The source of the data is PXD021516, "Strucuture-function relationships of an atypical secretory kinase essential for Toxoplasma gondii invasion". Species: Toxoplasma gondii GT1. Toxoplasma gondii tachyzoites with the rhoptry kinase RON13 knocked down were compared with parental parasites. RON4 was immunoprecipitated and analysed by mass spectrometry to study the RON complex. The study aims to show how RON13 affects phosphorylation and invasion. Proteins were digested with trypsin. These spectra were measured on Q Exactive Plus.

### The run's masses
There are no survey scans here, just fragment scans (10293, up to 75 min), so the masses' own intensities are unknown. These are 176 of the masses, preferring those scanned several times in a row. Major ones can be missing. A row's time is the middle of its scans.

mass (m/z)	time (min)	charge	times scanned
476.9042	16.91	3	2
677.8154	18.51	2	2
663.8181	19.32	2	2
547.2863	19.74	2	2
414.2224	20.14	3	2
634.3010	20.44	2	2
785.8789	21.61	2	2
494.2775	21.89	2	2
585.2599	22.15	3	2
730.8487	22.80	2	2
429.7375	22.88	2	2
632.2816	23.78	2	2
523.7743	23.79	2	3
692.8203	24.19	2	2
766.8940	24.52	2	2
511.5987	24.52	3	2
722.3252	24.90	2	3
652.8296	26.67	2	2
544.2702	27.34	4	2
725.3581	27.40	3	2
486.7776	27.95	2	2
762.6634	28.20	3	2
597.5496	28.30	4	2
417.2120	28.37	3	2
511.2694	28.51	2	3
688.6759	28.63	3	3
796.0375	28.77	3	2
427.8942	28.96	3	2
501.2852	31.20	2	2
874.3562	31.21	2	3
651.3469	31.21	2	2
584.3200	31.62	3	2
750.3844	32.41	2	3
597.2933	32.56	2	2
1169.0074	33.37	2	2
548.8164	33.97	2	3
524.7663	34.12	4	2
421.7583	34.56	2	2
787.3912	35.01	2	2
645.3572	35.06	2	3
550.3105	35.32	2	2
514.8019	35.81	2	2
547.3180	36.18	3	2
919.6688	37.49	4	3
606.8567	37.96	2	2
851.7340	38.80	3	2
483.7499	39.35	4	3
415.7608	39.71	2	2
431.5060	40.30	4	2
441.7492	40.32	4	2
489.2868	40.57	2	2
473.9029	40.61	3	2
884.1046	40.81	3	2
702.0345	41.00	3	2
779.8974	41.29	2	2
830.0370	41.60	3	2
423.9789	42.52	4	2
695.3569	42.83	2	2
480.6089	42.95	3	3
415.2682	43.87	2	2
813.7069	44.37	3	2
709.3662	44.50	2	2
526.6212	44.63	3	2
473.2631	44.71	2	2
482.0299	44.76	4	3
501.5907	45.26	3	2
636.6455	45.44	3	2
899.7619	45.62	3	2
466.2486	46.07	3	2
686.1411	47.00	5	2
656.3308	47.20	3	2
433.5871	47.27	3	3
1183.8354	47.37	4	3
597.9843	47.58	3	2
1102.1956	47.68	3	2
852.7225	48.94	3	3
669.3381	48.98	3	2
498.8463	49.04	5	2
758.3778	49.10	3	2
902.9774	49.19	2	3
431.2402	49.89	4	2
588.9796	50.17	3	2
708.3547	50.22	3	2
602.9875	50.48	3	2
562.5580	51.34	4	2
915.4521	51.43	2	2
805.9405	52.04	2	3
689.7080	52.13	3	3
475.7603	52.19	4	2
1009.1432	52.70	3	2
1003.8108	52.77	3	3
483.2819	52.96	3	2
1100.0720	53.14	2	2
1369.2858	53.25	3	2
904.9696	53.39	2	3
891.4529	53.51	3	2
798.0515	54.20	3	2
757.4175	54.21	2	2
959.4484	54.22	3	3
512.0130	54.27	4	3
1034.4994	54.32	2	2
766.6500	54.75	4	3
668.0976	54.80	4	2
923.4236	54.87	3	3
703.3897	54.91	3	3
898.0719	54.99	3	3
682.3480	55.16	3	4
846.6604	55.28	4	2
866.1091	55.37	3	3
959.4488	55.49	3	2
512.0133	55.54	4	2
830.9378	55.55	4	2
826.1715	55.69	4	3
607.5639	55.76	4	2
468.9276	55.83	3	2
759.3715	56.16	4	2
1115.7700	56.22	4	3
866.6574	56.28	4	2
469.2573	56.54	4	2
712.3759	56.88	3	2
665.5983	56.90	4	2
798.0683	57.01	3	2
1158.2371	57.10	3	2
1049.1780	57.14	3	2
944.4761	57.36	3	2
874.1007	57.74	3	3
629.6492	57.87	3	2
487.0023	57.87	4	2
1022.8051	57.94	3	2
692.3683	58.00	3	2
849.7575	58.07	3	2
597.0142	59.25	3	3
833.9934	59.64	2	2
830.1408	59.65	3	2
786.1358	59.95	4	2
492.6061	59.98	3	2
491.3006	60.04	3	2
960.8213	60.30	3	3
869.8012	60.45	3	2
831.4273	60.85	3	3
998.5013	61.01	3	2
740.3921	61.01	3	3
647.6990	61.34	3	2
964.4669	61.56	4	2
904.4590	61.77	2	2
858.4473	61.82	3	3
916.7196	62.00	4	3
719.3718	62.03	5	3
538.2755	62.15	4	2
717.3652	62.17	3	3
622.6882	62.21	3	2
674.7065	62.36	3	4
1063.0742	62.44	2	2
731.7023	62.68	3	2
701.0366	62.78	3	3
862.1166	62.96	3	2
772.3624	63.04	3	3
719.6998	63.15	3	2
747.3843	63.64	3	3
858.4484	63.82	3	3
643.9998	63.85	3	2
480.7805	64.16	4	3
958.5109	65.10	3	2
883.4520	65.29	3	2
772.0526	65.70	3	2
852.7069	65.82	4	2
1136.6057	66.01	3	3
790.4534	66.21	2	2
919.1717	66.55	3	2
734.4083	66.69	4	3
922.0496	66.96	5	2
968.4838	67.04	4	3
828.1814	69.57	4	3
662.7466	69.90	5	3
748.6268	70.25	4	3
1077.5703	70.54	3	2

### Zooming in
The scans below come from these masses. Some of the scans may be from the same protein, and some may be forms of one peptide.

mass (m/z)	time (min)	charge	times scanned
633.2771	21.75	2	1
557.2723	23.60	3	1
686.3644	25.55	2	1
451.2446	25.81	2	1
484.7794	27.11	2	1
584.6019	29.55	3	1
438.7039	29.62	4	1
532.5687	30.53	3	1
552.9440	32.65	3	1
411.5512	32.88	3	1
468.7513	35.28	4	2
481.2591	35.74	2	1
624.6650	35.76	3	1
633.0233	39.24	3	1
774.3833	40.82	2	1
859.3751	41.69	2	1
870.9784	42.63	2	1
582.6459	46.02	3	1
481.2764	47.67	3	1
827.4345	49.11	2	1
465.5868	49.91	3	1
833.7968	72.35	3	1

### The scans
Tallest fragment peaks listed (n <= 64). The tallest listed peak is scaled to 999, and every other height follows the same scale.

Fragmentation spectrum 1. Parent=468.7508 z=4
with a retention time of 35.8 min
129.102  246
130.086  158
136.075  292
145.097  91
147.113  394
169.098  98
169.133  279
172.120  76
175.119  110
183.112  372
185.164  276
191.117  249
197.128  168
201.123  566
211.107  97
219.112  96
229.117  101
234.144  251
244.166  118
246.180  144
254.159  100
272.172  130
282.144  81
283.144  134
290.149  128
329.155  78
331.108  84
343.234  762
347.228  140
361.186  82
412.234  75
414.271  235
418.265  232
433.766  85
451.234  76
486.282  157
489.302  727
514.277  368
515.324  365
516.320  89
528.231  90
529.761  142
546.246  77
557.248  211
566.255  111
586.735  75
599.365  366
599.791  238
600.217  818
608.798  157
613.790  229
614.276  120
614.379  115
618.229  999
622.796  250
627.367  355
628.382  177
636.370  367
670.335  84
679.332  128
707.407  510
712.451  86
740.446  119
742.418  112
Best match: EC(+57.02)GRDPRPYLLTAPVK, high, 99%
Interpreted peaks: 147.113 -> y(1), 246.180 -> y(2), 343.234 -> y(3), 172.120 -> y(3) 2+, 414.271 -> y(4), 515.324 -> y(5), 618.229 -> b(5), 566.255 -> b(9) 2+, 622.796 -> b(10) 2+, 679.332 -> b(11) 2+, 129.102 -> y(1)-H2O, 130.086 -> y(1)-NH3, 600.217 -> b(5)-H2O, 557.248 -> b(9)-H2O 2+, 613.790 -> b(10)-H2O 2+, 614.276 -> b(10)-NH3 2+, 670.335 -> b(11)-H2O 2+, 329.155 -> internal-GRD, 514.277 -> internal-PRPY, 740.446 -> internal-PRPYLL, 136.075 -> imm Y

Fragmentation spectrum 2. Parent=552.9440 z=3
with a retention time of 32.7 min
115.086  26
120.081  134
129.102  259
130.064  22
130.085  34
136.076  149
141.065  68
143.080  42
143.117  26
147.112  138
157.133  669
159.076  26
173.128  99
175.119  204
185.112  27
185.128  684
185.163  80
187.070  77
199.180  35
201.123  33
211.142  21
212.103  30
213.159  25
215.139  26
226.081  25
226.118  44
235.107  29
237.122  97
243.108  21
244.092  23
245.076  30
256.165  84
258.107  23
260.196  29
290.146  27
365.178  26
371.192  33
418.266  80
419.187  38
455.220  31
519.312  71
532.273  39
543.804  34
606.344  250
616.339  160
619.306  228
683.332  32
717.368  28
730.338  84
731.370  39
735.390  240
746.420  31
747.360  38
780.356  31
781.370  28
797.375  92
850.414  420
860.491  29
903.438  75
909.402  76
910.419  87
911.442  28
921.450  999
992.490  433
Best match: KDPNVENLQSIEDR, fairly high, 90%
Interpreted peaks: 175.119 -> y(1), 290.146 -> y(2), 419.187 -> y(3), 532.273 -> y(4), 619.306 -> y(5), 747.360 -> y(6), 455.220 -> b(4), 683.332 -> b(6), 797.375 -> b(7), 730.338 -> y(6)-NH3, 365.178 -> y(6)-H2O 2+, 226.118 -> b(2)-H2O, 780.356 -> b(7)-NH3

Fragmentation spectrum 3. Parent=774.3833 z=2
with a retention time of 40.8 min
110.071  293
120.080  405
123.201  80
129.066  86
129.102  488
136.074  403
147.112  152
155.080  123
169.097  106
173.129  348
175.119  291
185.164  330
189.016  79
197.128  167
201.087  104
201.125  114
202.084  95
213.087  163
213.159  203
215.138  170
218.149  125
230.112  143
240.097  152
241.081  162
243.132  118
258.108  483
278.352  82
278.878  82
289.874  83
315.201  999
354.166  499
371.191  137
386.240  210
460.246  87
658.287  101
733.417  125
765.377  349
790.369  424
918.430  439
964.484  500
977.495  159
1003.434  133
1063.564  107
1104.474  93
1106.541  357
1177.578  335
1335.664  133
Best match: QELAEEDSLFAPAK, high, 99%
Interpreted peaks: 147.112 -> y(1), 218.149 -> y(2), 315.201 -> y(3), 386.240 -> y(4), 733.417 -> y(7), 977.495 -> y(9), 1106.541 -> y(10), 1177.578 -> y(11), 258.108 -> b(2), 371.191 -> b(3), 129.102 -> y(1)-H2O, 201.125 -> y(2)-NH3, 240.097 -> b(2)-H2O, 241.081 -> b(2)-NH3, 354.166 -> b(3)-NH3, 230.112 -> a(2), 765.377 -> precursor-H2O 2+, 169.097 -> internal-AP, 201.087 -> internal-AE, 215.138 -> internal-EL-CO, 243.132 -> internal-EL, 120.080 -> imm F

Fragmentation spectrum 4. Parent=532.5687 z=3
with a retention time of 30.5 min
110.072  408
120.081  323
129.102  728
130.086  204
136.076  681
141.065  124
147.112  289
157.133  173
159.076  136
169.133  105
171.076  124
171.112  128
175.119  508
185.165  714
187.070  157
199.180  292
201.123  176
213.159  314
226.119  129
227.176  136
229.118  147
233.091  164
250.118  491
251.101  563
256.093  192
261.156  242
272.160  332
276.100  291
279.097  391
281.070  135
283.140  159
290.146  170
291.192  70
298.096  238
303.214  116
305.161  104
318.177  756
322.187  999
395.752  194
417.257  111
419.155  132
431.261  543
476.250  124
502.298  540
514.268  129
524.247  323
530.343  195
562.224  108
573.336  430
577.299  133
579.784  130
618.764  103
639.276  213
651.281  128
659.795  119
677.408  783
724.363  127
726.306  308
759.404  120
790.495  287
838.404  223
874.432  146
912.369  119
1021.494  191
Best match: NYC(+57.02)HFDGEAALGNK, high, 99%
Interpreted peaks: 147.112 -> y(1), 261.156 -> y(2), 318.177 -> y(3), 431.261 -> y(4), 502.298 -> y(5), 573.336 -> y(6), 759.404 -> y(8), 874.432 -> y(9), 1021.494 -> y(10), 579.784 -> y(11) 2+, 659.795 -> y(12) 2+, 419.155 -> b(6) 2+, 129.102 -> y(1)-H2O, 130.086 -> y(1)-NH3, 651.281 -> y(12)-NH3 2+, 279.097 -> b(4)-H2O 2+, 250.118 -> a(2), 110.072 -> imm H, 120.081 -> imm F, 136.076 -> imm Y

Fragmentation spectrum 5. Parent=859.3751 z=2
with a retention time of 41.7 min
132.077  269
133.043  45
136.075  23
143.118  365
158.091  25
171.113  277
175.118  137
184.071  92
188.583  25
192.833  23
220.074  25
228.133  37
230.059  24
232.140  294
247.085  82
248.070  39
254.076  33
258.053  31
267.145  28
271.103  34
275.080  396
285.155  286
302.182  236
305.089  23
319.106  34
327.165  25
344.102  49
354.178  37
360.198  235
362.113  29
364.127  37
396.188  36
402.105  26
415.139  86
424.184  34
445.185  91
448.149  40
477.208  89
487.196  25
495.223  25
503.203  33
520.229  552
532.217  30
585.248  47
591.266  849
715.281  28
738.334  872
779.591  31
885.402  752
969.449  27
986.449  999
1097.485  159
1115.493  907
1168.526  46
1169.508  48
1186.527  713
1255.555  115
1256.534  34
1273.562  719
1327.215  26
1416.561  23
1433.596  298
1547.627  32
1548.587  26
Best match: GLNC(+57.02)SAETFFAC(+57.02)QGR, high, 99%
Interpreted peaks: 175.118 -> y(1), 232.140 -> y(2), 360.198 -> y(3), 520.229 -> y(4), 591.266 -> y(5), 738.334 -> y(6), 885.402 -> y(7), 986.449 -> y(8), 1115.493 -> y(9), 1186.527 -> y(10), 1273.562 -> y(11), 1433.596 -> y(12), 1547.627 -> y(13), 171.113 -> b(2), 285.155 -> b(3), 445.185 -> b(4), 532.217 -> b(5), 158.091 -> y(1)-NH3, 503.203 -> y(4)-NH3, 1097.485 -> y(9)-H2O, 1168.526 -> y(10)-H2O, 1169.508 -> y(10)-NH3, 1255.555 -> y(11)-H2O, 1256.534 -> y(11)-NH3, 1416.561 -> y(12)-NH3, 267.145 -> b(3)-H2O, 585.248 -> b(6)-H2O, 143.118 -> a(2), 220.074 -> internal-C(+57.02)S-CO, 228.133 -> internal-LN, 230.059 -> internal-C(+57.02)S-H2O, 247.085 -> internal-NC(+57.02)-CO, 248.070 -> internal-C(+57.02)S, 275.080 -> internal-NC(+57.02), 319.106 -> internal-C(+57.02)SA, 344.102 -> internal-NC(+57.02)S-H2O, 362.113 -> internal-NC(+57.02)S, 396.188 -> internal-TFF, 448.149 -> internal-C(+57.02)SAE, 133.043 -> imm C(cam)

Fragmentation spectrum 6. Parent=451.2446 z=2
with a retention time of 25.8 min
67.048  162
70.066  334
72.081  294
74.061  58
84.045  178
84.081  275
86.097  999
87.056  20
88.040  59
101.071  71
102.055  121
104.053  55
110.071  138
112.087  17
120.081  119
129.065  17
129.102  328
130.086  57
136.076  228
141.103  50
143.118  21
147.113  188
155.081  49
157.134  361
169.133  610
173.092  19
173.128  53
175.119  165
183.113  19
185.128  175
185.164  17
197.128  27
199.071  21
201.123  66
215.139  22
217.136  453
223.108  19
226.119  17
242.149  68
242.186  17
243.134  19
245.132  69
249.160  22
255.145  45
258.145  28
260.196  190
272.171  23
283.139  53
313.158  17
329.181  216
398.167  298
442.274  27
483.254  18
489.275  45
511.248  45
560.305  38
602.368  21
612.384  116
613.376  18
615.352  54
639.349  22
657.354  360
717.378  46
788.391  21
Best match: LMPGQDIK, high, 98%
Interpreted peaks: 147.113 -> y(1), 260.196 -> y(2), 560.305 -> y(5), 657.354 -> y(6), 329.181 -> y(6) 2+, 788.391 -> y(7), 245.132 -> b(2), 129.102 -> y(1)-H2O, 130.086 -> y(1)-NH3, 242.186 -> y(2)-H2O, 639.349 -> y(6)-H2O, 217.136 -> a(2), 283.139 -> internal-PGQ, 398.167 -> internal-PGQD, 511.248 -> internal-PGQDI, 70.066 -> imm P, 84.045 -> imm Q-NH3, 84.081 -> imm K-NH3, 86.097 -> imm L/I, 88.040 -> imm D, 101.071 -> imm Q, 104.053 -> imm M

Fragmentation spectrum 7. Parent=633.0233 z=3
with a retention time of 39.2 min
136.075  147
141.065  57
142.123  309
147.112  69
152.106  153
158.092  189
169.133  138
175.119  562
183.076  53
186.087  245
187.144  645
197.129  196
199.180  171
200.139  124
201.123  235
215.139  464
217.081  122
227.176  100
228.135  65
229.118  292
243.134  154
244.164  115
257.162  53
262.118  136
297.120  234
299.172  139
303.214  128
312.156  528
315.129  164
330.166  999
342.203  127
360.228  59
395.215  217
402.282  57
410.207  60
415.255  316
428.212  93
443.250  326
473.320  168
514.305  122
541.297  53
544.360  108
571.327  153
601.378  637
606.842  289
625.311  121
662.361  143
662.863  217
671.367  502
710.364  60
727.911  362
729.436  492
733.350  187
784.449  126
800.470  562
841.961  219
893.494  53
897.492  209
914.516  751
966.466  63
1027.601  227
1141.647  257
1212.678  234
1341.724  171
Best match: LTDLIEANLNAQGAAVKR, high, 99%
Interpreted peaks: 175.119 -> y(1), 303.214 -> y(2), 402.282 -> y(3), 473.320 -> y(4), 544.360 -> y(5), 601.378 -> y(6), 729.436 -> y(7), 800.470 -> y(8), 914.516 -> y(9), 1027.601 -> y(10), 514.305 -> y(10) 2+, 1141.647 -> y(11), 571.327 -> y(11) 2+, 1212.678 -> y(12), 606.842 -> y(12) 2+, 1341.724 -> y(13), 671.367 -> y(13) 2+, 727.911 -> y(14) 2+, 784.449 -> y(15) 2+, 841.961 -> y(16) 2+, 215.139 -> b(2), 330.166 -> b(3), 443.250 -> b(4), 158.092 -> y(1)-NH3, 897.492 -> y(9)-NH3, 662.361 -> y(13)-H2O 2+, 197.129 -> b(2)-H2O, 312.156 -> b(3)-H2O, 187.144 -> a(2), 415.255 -> a(4), 186.087 -> internal-AN, 199.180 -> internal-LI-CO, 200.139 -> internal-NL-CO, 201.123 -> internal-DL-CO, 217.081 -> internal-TD, 227.176 -> internal-LI, 228.135 -> internal-NL, 229.118 -> internal-DL, 243.134 -> internal-IE, 297.120 -> internal-EAN-H2O, 299.172 -> internal-ANL, 315.129 -> internal-EAN, 342.203 -> internal-DLI, 428.212 -> internal-IEAN, 662.863 -> y(13)-H2O 2+ isotope

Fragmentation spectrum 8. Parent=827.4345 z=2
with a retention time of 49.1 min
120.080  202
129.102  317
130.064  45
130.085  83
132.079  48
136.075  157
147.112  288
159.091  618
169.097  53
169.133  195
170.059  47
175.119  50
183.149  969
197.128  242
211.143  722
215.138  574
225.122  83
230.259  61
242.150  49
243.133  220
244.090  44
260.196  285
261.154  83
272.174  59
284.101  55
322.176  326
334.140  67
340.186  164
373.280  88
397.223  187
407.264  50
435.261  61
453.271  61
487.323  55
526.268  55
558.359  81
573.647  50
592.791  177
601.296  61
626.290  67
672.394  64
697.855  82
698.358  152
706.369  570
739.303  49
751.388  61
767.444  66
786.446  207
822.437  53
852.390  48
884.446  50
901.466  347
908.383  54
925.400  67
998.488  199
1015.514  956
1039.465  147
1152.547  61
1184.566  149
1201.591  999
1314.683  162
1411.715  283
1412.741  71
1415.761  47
Best match: ELPLWNDNNANLLK, high, 99%
Interpreted peaks: 147.112 -> y(1), 260.196 -> y(2), 373.280 -> y(3), 487.323 -> y(4), 558.359 -> y(5), 672.394 -> y(6), 786.446 -> y(7), 901.466 -> y(8), 1015.514 -> y(9), 1201.591 -> y(10), 601.296 -> y(10) 2+, 1314.683 -> y(11), 1411.715 -> y(12), 706.369 -> y(12) 2+, 243.133 -> b(2), 340.186 -> b(3), 453.271 -> b(4), 129.102 -> y(1)-H2O, 130.085 -> y(1)-NH3, 884.446 -> y(8)-NH3, 998.488 -> y(9)-NH3, 1184.566 -> y(10)-NH3, 592.791 -> y(10)-NH3 2+, 697.855 -> y(12)-NH3 2+, 225.122 -> b(2)-H2O, 322.176 -> b(3)-H2O, 435.261 -> b(4)-H2O, 215.138 -> a(2), 183.149 -> internal-LP-CO, 211.143 -> internal-LP, 397.223 -> internal-PLW, 626.290 -> internal-PLWND, 159.091 -> imm W

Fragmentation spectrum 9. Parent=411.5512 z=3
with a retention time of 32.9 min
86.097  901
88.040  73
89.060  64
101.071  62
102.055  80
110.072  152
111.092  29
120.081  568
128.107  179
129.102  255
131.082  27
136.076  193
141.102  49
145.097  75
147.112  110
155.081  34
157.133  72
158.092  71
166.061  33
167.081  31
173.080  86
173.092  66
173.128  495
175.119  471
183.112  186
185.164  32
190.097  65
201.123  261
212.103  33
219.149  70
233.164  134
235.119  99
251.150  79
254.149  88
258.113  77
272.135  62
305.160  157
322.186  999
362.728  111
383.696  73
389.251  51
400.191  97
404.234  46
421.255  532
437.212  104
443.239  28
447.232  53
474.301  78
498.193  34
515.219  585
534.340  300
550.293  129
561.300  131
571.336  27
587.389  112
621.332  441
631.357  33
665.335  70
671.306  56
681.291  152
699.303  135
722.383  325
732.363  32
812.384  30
Best match: DRQDPSLVFR, high, 99%
Interpreted peaks: 175.119 -> y(1), 322.186 -> y(2), 421.255 -> y(3), 534.340 -> y(4), 272.135 -> b(2), 400.191 -> b(3), 515.219 -> b(4), 258.113 -> b(4) 2+, 699.303 -> b(6), 812.384 -> b(7), 158.092 -> y(1)-NH3, 305.160 -> y(2)-NH3, 498.193 -> b(4)-NH3, 681.291 -> b(6)-H2O, 88.040 -> a(1), 671.306 -> a(6), 173.128 -> internal-SL-CO, 183.112 -> internal-SL-H2O, 201.123 -> internal-SL, 86.097 -> imm L/I, 101.071 -> imm Q, 120.081 -> imm F

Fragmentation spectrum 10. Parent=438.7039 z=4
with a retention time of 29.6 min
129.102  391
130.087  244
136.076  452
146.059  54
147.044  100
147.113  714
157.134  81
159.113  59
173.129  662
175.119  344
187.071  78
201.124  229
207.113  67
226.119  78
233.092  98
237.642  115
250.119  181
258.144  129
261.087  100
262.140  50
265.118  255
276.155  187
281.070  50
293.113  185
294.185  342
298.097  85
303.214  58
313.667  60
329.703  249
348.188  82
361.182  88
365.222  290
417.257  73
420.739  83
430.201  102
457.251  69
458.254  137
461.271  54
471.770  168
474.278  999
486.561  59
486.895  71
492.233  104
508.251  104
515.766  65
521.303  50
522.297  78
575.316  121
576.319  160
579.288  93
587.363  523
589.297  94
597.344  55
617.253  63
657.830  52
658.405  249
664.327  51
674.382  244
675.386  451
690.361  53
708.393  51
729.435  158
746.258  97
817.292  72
Compared with scan 4, the neutral mass is about 156.10 Da heavier. Moved by the same mass: scan 4's y(1) to 303.214 (y(2) here), y(2) to 417.257 (y(3) here), y(3) to 474.278 (y(4) here), y(4) to 587.363 (y(5) here), y(5) to 658.405 (y(6) here).
Best match: NYC(+57.02)HFDGEAALGNKR, high, 99%
Interpreted peaks: 175.119 -> y(1), 303.214 -> y(2), 417.257 -> y(3), 474.278 -> y(4), 237.642 -> y(4) 2+, 587.363 -> y(5), 294.185 -> y(5) 2+, 658.405 -> y(6), 329.703 -> y(6) 2+, 729.435 -> y(7), 365.222 -> y(7) 2+, 458.254 -> y(9) 2+, 515.766 -> y(10) 2+, 589.297 -> y(11) 2+, 657.830 -> y(12) 2+, 492.233 -> y(13) 3+, 457.251 -> y(4)-NH3, 420.739 -> y(8)-H2O 2+, 261.087 -> b(2)-NH3, 250.119 -> a(2), 187.071 -> internal-GE, 298.097 -> internal-C(+57.02)H, 136.076 -> imm Y

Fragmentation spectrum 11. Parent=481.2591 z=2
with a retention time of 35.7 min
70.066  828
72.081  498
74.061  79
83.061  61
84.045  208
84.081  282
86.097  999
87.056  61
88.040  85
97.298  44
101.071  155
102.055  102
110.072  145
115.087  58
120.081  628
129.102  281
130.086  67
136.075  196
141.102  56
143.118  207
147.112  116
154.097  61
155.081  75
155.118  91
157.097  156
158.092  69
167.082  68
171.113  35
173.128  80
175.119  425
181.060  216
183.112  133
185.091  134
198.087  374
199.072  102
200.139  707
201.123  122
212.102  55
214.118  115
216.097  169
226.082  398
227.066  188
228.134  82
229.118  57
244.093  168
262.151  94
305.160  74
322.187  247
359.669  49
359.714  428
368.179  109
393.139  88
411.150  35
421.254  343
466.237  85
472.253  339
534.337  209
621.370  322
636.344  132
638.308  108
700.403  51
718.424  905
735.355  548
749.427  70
Relative to scan 9, this peptide measures about 271.13 Da lighter. The peaks in common include that scan's y(1), y(2), y(3) and y(4). Shifted by that mass: scan 9's b(4) to 244.093 (b(2) here).
Best match: QDPSLVFR, high, 99%
Interpreted peaks: 175.119 -> y(1), 322.187 -> y(2), 421.254 -> y(3), 534.337 -> y(4), 621.370 -> y(5), 718.424 -> y(6), 359.714 -> y(6) 2+, 244.093 -> b(2), 158.092 -> y(1)-NH3, 305.160 -> y(2)-NH3, 226.082 -> b(2)-H2O, 227.066 -> b(2)-NH3, 411.150 -> b(4)-NH3, 101.071 -> a(1), 216.097 -> a(2), 472.253 -> precursor-H2O 2+, 157.097 -> internal-PS-CO, 167.082 -> internal-PS-H2O, 173.128 -> internal-SL-CO, 183.112 -> internal-SL-H2O, 185.091 -> internal-PS, 201.123 -> internal-SL, 70.066 -> imm P, 72.081 -> imm V, 84.045 -> imm Q-NH3, 86.097 -> imm L/I, 88.040 -> imm D, 120.081 -> imm F

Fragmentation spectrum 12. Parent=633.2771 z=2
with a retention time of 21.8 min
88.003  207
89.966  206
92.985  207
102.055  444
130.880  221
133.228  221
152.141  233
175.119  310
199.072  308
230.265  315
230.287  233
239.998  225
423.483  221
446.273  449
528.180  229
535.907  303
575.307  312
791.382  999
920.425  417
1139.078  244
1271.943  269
Best match: ESEESEESLAR, high, 99%
Interpreted peaks: 175.119 -> y(1), 446.273 -> y(4), 575.307 -> y(5), 791.382 -> y(7), 920.425 -> y(8), 199.072 -> b(2)-H2O, 102.055 -> a(1)

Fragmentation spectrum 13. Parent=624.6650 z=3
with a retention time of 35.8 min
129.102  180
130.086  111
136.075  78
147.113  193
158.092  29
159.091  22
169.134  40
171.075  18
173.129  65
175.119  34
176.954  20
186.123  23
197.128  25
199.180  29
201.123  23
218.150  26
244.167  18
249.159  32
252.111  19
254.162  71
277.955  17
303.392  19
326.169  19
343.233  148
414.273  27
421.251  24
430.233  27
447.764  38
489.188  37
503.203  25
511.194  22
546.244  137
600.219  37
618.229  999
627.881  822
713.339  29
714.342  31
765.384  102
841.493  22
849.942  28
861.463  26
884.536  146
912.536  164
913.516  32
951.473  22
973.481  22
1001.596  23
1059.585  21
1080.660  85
Same neutral mass as scan 1, at another charge and at about the same time. Recurring here: scan 1's b(5), y(1), y(3) and y(4).
Best match: EC(+57.02)GRDPRPYLLTAPVK, fairly high, 90%
Interpreted peaks: 147.113 -> y(1), 343.233 -> y(3), 414.273 -> y(4), 1001.596 -> y(9), 627.881 -> y(11) 2+, 503.203 -> b(4), 618.229 -> b(5), 765.384 -> b(13) 2+, 129.102 -> y(1)-H2O, 130.086 -> y(1)-NH3, 249.159 -> y(5)-H2O 2+, 600.219 -> b(5)-H2O, 169.134 -> internal-PV-CO, 197.128 -> internal-PV, 254.162 -> internal-PR, 489.188 -> internal-C(+57.02)GRD, 136.075 -> imm Y

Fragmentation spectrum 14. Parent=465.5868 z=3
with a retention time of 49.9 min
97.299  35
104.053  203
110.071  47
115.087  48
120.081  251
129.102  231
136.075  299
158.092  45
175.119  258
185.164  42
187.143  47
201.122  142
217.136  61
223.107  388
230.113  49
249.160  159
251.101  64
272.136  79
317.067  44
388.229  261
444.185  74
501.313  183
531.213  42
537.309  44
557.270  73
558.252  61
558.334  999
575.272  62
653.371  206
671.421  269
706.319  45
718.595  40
Best match: SYAASLMIGLVNR, high, 99%
Interpreted peaks: 175.119 -> y(1), 388.229 -> y(3), 501.313 -> y(4), 558.334 -> y(5), 671.421 -> y(6), 537.309 -> y(10) 2+, 251.101 -> b(2), 158.092 -> y(1)-NH3, 272.136 -> y(2)-NH3, 706.319 -> b(7)-H2O, 223.107 -> a(2), 201.122 -> internal-SL, 230.113 -> internal-AAS, 104.053 -> imm M, 136.075 -> imm Y

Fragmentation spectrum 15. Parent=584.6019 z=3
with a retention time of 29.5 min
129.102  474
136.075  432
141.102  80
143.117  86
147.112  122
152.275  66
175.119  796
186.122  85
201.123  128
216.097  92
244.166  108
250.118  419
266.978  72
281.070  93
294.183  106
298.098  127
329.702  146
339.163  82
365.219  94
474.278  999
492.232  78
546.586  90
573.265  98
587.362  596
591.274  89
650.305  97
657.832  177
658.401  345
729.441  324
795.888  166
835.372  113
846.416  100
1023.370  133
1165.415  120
Same neutral mass as scan 10, at another charge and at about the same time. Shared peaks include that scan's y(5), y(5) 2+, y(6), y(6) 2+, y(7), y(7) 2+, y(12) 2+ and y(13) 3+.
Best match: NYC(+57.02)HFDGEAALGNKR, fairly high, 90%
Interpreted peaks: 175.119 -> y(1), 474.278 -> y(4), 587.362 -> y(5), 294.183 -> y(5) 2+, 658.401 -> y(6), 329.702 -> y(6) 2+, 729.441 -> y(7), 365.219 -> y(7) 2+, 657.832 -> y(12) 2+, 492.232 -> y(13) 3+, 546.586 -> y(14) 3+, 1023.370 -> b(8), 1165.415 -> b(10), 250.118 -> a(2), 298.098 -> internal-C(+57.02)H, 136.075 -> imm Y

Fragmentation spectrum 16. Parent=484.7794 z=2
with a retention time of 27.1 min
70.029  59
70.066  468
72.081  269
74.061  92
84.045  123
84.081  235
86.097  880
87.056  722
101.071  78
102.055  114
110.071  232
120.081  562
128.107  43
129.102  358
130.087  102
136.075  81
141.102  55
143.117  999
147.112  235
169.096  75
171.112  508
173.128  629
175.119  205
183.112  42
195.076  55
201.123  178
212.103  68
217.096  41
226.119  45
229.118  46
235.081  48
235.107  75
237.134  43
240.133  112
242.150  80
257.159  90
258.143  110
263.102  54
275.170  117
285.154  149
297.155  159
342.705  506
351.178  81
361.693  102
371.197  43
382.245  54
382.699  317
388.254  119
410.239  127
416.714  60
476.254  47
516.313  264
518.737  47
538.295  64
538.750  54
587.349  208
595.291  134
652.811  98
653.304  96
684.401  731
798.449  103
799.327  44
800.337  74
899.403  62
Best match: GLNPAGAIQK, high, 99%
Interpreted peaks: 147.112 -> y(1), 275.170 -> y(2), 388.254 -> y(3), 516.313 -> y(5), 587.349 -> y(6), 684.401 -> y(7), 342.705 -> y(7) 2+, 798.449 -> y(8), 171.112 -> b(2), 285.154 -> b(3), 129.102 -> y(1)-H2O, 130.087 -> y(1)-NH3, 258.143 -> y(2)-NH3, 143.117 -> a(2), 257.159 -> a(3), 141.102 -> internal-PA-CO, 169.096 -> internal-PA, 212.103 -> internal-NP, 226.119 -> internal-PAG, 242.150 -> internal-IQ, 297.155 -> internal-PAGA, 410.239 -> internal-PAGAI, 538.295 -> internal-PAGAIQ, 70.066 -> imm P, 84.045 -> imm Q-NH3, 84.081 -> imm K-NH3, 86.097 -> imm L/I, 87.056 -> imm N, 101.071 -> imm Q

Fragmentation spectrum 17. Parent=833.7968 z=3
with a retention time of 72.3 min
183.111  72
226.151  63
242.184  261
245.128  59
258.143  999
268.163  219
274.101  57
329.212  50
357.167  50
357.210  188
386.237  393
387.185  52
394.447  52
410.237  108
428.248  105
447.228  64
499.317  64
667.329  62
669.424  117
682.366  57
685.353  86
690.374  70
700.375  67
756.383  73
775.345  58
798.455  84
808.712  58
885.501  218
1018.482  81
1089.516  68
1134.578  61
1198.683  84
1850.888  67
Best match: ATLAAGEAAFDALVTLVSEGIIKPAA, fairly high, 90%
Interpreted peaks: 258.143 -> y(3), 386.237 -> y(4), 499.317 -> y(5), 669.424 -> y(7), 798.455 -> y(8), 885.501 -> y(9), 1198.683 -> y(12), 357.210 -> b(4), 428.248 -> b(5), 685.353 -> b(8), 756.383 -> b(9), 1018.482 -> b(11), 1089.516 -> b(12), 268.163 -> b(3)-H2O, 410.237 -> b(5)-H2O, 667.329 -> b(8)-H2O, 242.184 -> internal-IK, 274.101 -> internal-SEG, 387.185 -> internal-SEGI

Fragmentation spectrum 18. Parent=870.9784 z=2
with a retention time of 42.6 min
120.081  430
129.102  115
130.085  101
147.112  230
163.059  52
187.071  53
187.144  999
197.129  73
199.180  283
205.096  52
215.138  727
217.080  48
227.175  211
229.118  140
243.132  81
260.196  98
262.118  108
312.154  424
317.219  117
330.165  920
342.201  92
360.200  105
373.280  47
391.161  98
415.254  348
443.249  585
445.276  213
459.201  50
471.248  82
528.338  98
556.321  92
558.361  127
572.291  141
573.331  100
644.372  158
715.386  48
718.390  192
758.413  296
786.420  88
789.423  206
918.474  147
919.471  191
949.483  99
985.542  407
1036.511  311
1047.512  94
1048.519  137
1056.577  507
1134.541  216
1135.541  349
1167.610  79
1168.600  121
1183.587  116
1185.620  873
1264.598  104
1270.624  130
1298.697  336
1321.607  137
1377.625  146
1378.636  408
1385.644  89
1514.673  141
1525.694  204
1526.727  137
Against scan 7, the neutral mass is about 156.11 Da lighter. Shared peaks include that scan's b(2), b(3) and b(4). Moved by the same mass: scan 7's y(2) to 147.112 (y(1) here), y(4) to 317.219 (y(3) here), y(6) to 445.276 (y(5) here), y(7) to 573.331 (y(6) here), y(8) to 644.372 (y(7) here).
Best match: LTDLIEANLNAQGAAVK, high, 99%
Interpreted peaks: 147.112 -> y(1), 317.219 -> y(3), 445.276 -> y(5), 573.331 -> y(6), 644.372 -> y(7), 758.413 -> y(8), 985.542 -> y(10), 1056.577 -> y(11), 1185.620 -> y(12), 1298.697 -> y(13), 215.138 -> b(2), 330.165 -> b(3), 443.249 -> b(4), 129.102 -> y(1)-H2O, 130.085 -> y(1)-NH3, 1167.610 -> y(12)-H2O, 197.129 -> b(2)-H2O, 312.154 -> b(3)-H2O, 187.144 -> a(2), 415.254 -> a(4), 199.180 -> internal-LI-CO, 217.080 -> internal-TD, 227.175 -> internal-LI, 229.118 -> internal-DL, 243.132 -> internal-IE, 342.201 -> internal-DLI

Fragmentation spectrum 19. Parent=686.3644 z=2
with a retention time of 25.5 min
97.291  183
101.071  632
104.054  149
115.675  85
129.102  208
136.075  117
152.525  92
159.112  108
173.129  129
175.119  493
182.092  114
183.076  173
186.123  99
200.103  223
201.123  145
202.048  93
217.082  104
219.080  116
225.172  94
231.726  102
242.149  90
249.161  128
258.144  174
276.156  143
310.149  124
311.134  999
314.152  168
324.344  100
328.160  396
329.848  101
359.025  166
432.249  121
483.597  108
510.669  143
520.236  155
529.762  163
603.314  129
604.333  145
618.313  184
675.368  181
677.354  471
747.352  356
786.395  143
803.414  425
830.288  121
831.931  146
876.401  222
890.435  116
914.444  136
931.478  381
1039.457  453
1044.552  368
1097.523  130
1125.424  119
Best match: QAQLQQASAAVEK, high, 99%
Interpreted peaks: 276.156 -> y(2), 604.333 -> y(6), 675.368 -> y(7), 803.414 -> y(8), 931.478 -> y(9), 1044.552 -> y(10), 200.103 -> b(2), 328.160 -> b(3), 129.102 -> y(1)-H2O, 258.144 -> y(2)-H2O, 786.395 -> y(8)-NH3, 914.444 -> y(9)-NH3, 182.092 -> b(2)-H2O, 183.076 -> b(2)-NH3, 310.149 -> b(3)-H2O, 311.134 -> b(3)-NH3, 101.071 -> a(1), 677.354 -> precursor-H2O 2+, 242.149 -> internal-QL

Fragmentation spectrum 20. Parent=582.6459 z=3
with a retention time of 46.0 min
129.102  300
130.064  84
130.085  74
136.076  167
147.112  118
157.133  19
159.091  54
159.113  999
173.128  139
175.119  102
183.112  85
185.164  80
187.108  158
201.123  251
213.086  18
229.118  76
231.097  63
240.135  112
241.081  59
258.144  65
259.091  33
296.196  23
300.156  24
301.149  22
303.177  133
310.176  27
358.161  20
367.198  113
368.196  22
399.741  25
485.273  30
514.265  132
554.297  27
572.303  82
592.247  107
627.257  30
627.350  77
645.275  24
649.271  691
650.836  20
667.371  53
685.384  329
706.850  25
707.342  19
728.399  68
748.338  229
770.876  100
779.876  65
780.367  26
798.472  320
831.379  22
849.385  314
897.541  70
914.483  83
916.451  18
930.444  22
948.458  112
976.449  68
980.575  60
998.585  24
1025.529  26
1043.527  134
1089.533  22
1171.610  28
Best match: KGDLASLIVTVGC(+57.02)EQR, high, 99%
Interpreted peaks: 175.119 -> y(1), 303.177 -> y(2), 592.247 -> y(4), 649.271 -> y(5), 748.338 -> y(6), 849.385 -> y(7), 948.458 -> y(8), 301.149 -> b(3), 485.273 -> b(5), 572.303 -> b(6), 685.384 -> b(7), 798.472 -> b(8), 399.741 -> b(8) 2+, 897.541 -> b(9), 998.585 -> b(10), 831.379 -> y(7)-H2O, 930.444 -> y(8)-H2O, 1043.527 -> y(9)-H2O, 554.297 -> b(6)-H2O, 667.371 -> b(7)-H2O, 980.575 -> b(10)-H2O, 173.128 -> internal-SL-CO, 183.112 -> internal-SL-H2O, 201.123 -> internal-SL, 229.118 -> internal-DL, 240.135 -> internal-TVG-H2O, 258.144 -> internal-TVG, 300.156 -> internal-DLA
Looks chimeric with: SVEEEKEWTLFGYK/3 at m/z 582.29, with 147.112 -> y(1), 187.108 -> b(2), 310.176 -> y(2), 367.198 -> y(3), 514.265 -> y(4), 627.350 -> y(5), 728.399 -> y(6), 1171.610 -> y(9)

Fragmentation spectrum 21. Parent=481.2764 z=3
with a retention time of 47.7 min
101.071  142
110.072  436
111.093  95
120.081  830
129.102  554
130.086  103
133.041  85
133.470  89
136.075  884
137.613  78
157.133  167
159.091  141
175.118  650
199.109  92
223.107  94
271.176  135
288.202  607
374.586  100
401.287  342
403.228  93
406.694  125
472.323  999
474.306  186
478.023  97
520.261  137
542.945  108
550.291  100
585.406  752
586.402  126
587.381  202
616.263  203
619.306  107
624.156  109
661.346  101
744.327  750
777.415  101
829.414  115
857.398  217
Best match: ATDRGDQLLALLR, high, 99%
Interpreted peaks: 175.118 -> y(1), 288.202 -> y(2), 401.287 -> y(3), 472.323 -> y(4), 585.406 -> y(5), 616.263 -> b(6), 744.327 -> b(7), 271.176 -> y(2)-NH3, 101.071 -> imm Q

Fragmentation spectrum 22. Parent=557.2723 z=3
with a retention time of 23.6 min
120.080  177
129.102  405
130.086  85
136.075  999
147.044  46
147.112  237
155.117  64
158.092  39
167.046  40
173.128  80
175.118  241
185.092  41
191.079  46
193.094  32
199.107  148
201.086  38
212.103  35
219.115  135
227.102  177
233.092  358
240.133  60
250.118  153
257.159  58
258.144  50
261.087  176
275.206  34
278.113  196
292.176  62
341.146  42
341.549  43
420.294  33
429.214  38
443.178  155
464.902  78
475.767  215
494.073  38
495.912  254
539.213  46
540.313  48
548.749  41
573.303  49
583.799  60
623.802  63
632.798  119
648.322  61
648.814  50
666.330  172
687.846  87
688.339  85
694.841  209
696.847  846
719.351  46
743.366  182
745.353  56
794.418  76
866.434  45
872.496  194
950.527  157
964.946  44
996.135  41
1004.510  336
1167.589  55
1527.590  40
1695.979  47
Best match: YNPETDKRPYMQK, high, 99%
Interpreted peaks: 147.112 -> y(1), 666.330 -> y(5), 950.527 -> y(7), 475.767 -> y(7) 2+, 583.799 -> y(9) 2+, 648.322 -> y(10) 2+, 696.847 -> y(11) 2+, 464.902 -> y(11) 3+, 278.113 -> b(2), 632.798 -> b(10) 2+, 129.102 -> y(1)-H2O, 130.086 -> y(1)-NH3, 257.159 -> y(2)-H2O, 258.144 -> y(2)-NH3, 687.846 -> y(11)-H2O 2+, 688.339 -> y(11)-NH3 2+, 745.353 -> y(12)-NH3 2+, 261.087 -> b(2)-NH3, 250.118 -> a(2), 199.107 -> internal-PE-CO, 212.103 -> internal-NP, 227.102 -> internal-PE, 341.146 -> internal-NPE, 443.178 -> internal-PETD, 136.075 -> imm Y

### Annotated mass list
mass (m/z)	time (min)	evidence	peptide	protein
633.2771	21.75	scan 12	ESEESEESLAR	Structural maintenance of chromosomes protein (S7V2M8)
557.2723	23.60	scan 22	YNPETDKRPYMQK	Succinate dehydrogenase [ubiquinone] iron-sulfur subunit, mitochondrial (A0A125YH78)
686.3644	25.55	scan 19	QAQLQQASAAVEK	Structural maintenance of chromosomes protein (S7V2M8)
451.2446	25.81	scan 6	LMPGQDIK	Succinate dehydrogenase [ubiquinone] iron-sulfur subunit, mitochondrial (A0A125YH78)
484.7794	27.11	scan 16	GLNPAGAIQK	Succinate dehydrogenase [ubiquinone] iron-sulfur subunit, mitochondrial (A0A125YH78)
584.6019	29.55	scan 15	NYC(+57.02)HFDGEAALGNKR	Phosphorylase family protein (A0A125YRW3)
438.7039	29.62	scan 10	NYC(+57.02)HFDGEAALGNKR	Phosphorylase family protein (A0A125YRW3)
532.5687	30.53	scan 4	NYC(+57.02)HFDGEAALGNK	Phosphorylase family protein (A0A125YRW3)
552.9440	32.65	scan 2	KDPNVENLQSIEDR	Succinate dehydrogenase [ubiquinone] iron-sulfur subunit, mitochondrial (A0A125YH78)
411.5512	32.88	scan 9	DRQDPSLVFR	Succinate dehydrogenase [ubiquinone] iron-sulfur subunit, mitochondrial (A0A125YH78)
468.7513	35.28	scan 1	EC(+57.02)GRDPRPYLLTAPVK	Phosphorylase family protein (A0A125YRW3)
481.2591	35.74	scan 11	QDPSLVFR	Succinate dehydrogenase [ubiquinone] iron-sulfur subunit, mitochondrial (A0A125YH78)
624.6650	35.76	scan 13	EC(+57.02)GRDPRPYLLTAPVK	Phosphorylase family protein (A0A125YRW3)
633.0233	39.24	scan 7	LTDLIEANLNAQGAAVKR	Phosphorylase family protein (A0A125YRW3)
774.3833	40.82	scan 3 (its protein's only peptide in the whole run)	QELAEEDSLFAPAK	WD domain, G-beta repeat-containing protein (S7VXB5) (rests on one peptide)
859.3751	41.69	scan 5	GLNC(+57.02)SAETFFAC(+57.02)QGR	Phosphorylase family protein (A0A125YRW3)
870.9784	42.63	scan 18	LTDLIEANLNAQGAAVK	Phosphorylase family protein (A0A125YRW3)
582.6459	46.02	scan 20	KGDLASLIVTVGC(+57.02)EQR	Phosphorylase family protein (A0A125YRW3)
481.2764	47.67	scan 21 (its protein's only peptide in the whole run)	ATDRGDQLLALLR	Uncharacterized protein (S7WL56) (rests on one peptide)
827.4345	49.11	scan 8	ELPLWNDNNANLLK	Phosphorylase family protein (A0A125YRW3)
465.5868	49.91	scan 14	SYAASLMIGLVNR	Phosphorylase family protein (A0A125YRW3)
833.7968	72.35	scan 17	ATLAAGEAAFDALVTLVSEGIIKPAA	Phosphorylase family protein (A0A125YRW3)

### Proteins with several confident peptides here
- Scans 1, 4, 5, 7, 8, 10, 13, 14, 15, 17, 18 and 20: 10 peptides of Phosphorylase family protein (TGGT1_310640, A0A125YRW3). These scans cover residues 24-39, 134-164, 169-215, 249-261 and 278-303 of its 303 residues.
- Scans 2, 6, 9, 11, 16 and 22: 6 peptides of Succinate dehydrogenase [ubiquinone] iron-sulfur subunit, mitochondrial (TGGT1_215280, A0A125YH78). These scans cover residues 50-62, 83-92, 131-138, 205-218 and 297-306 of its 342 residues.
- Scans 12 and 19: 2 peptides of Structural maintenance of chromosomes protein (TGGT1_231170, S7V2M8). These scans cover residues 885-895 and 1121-1133 of its 1524 residues.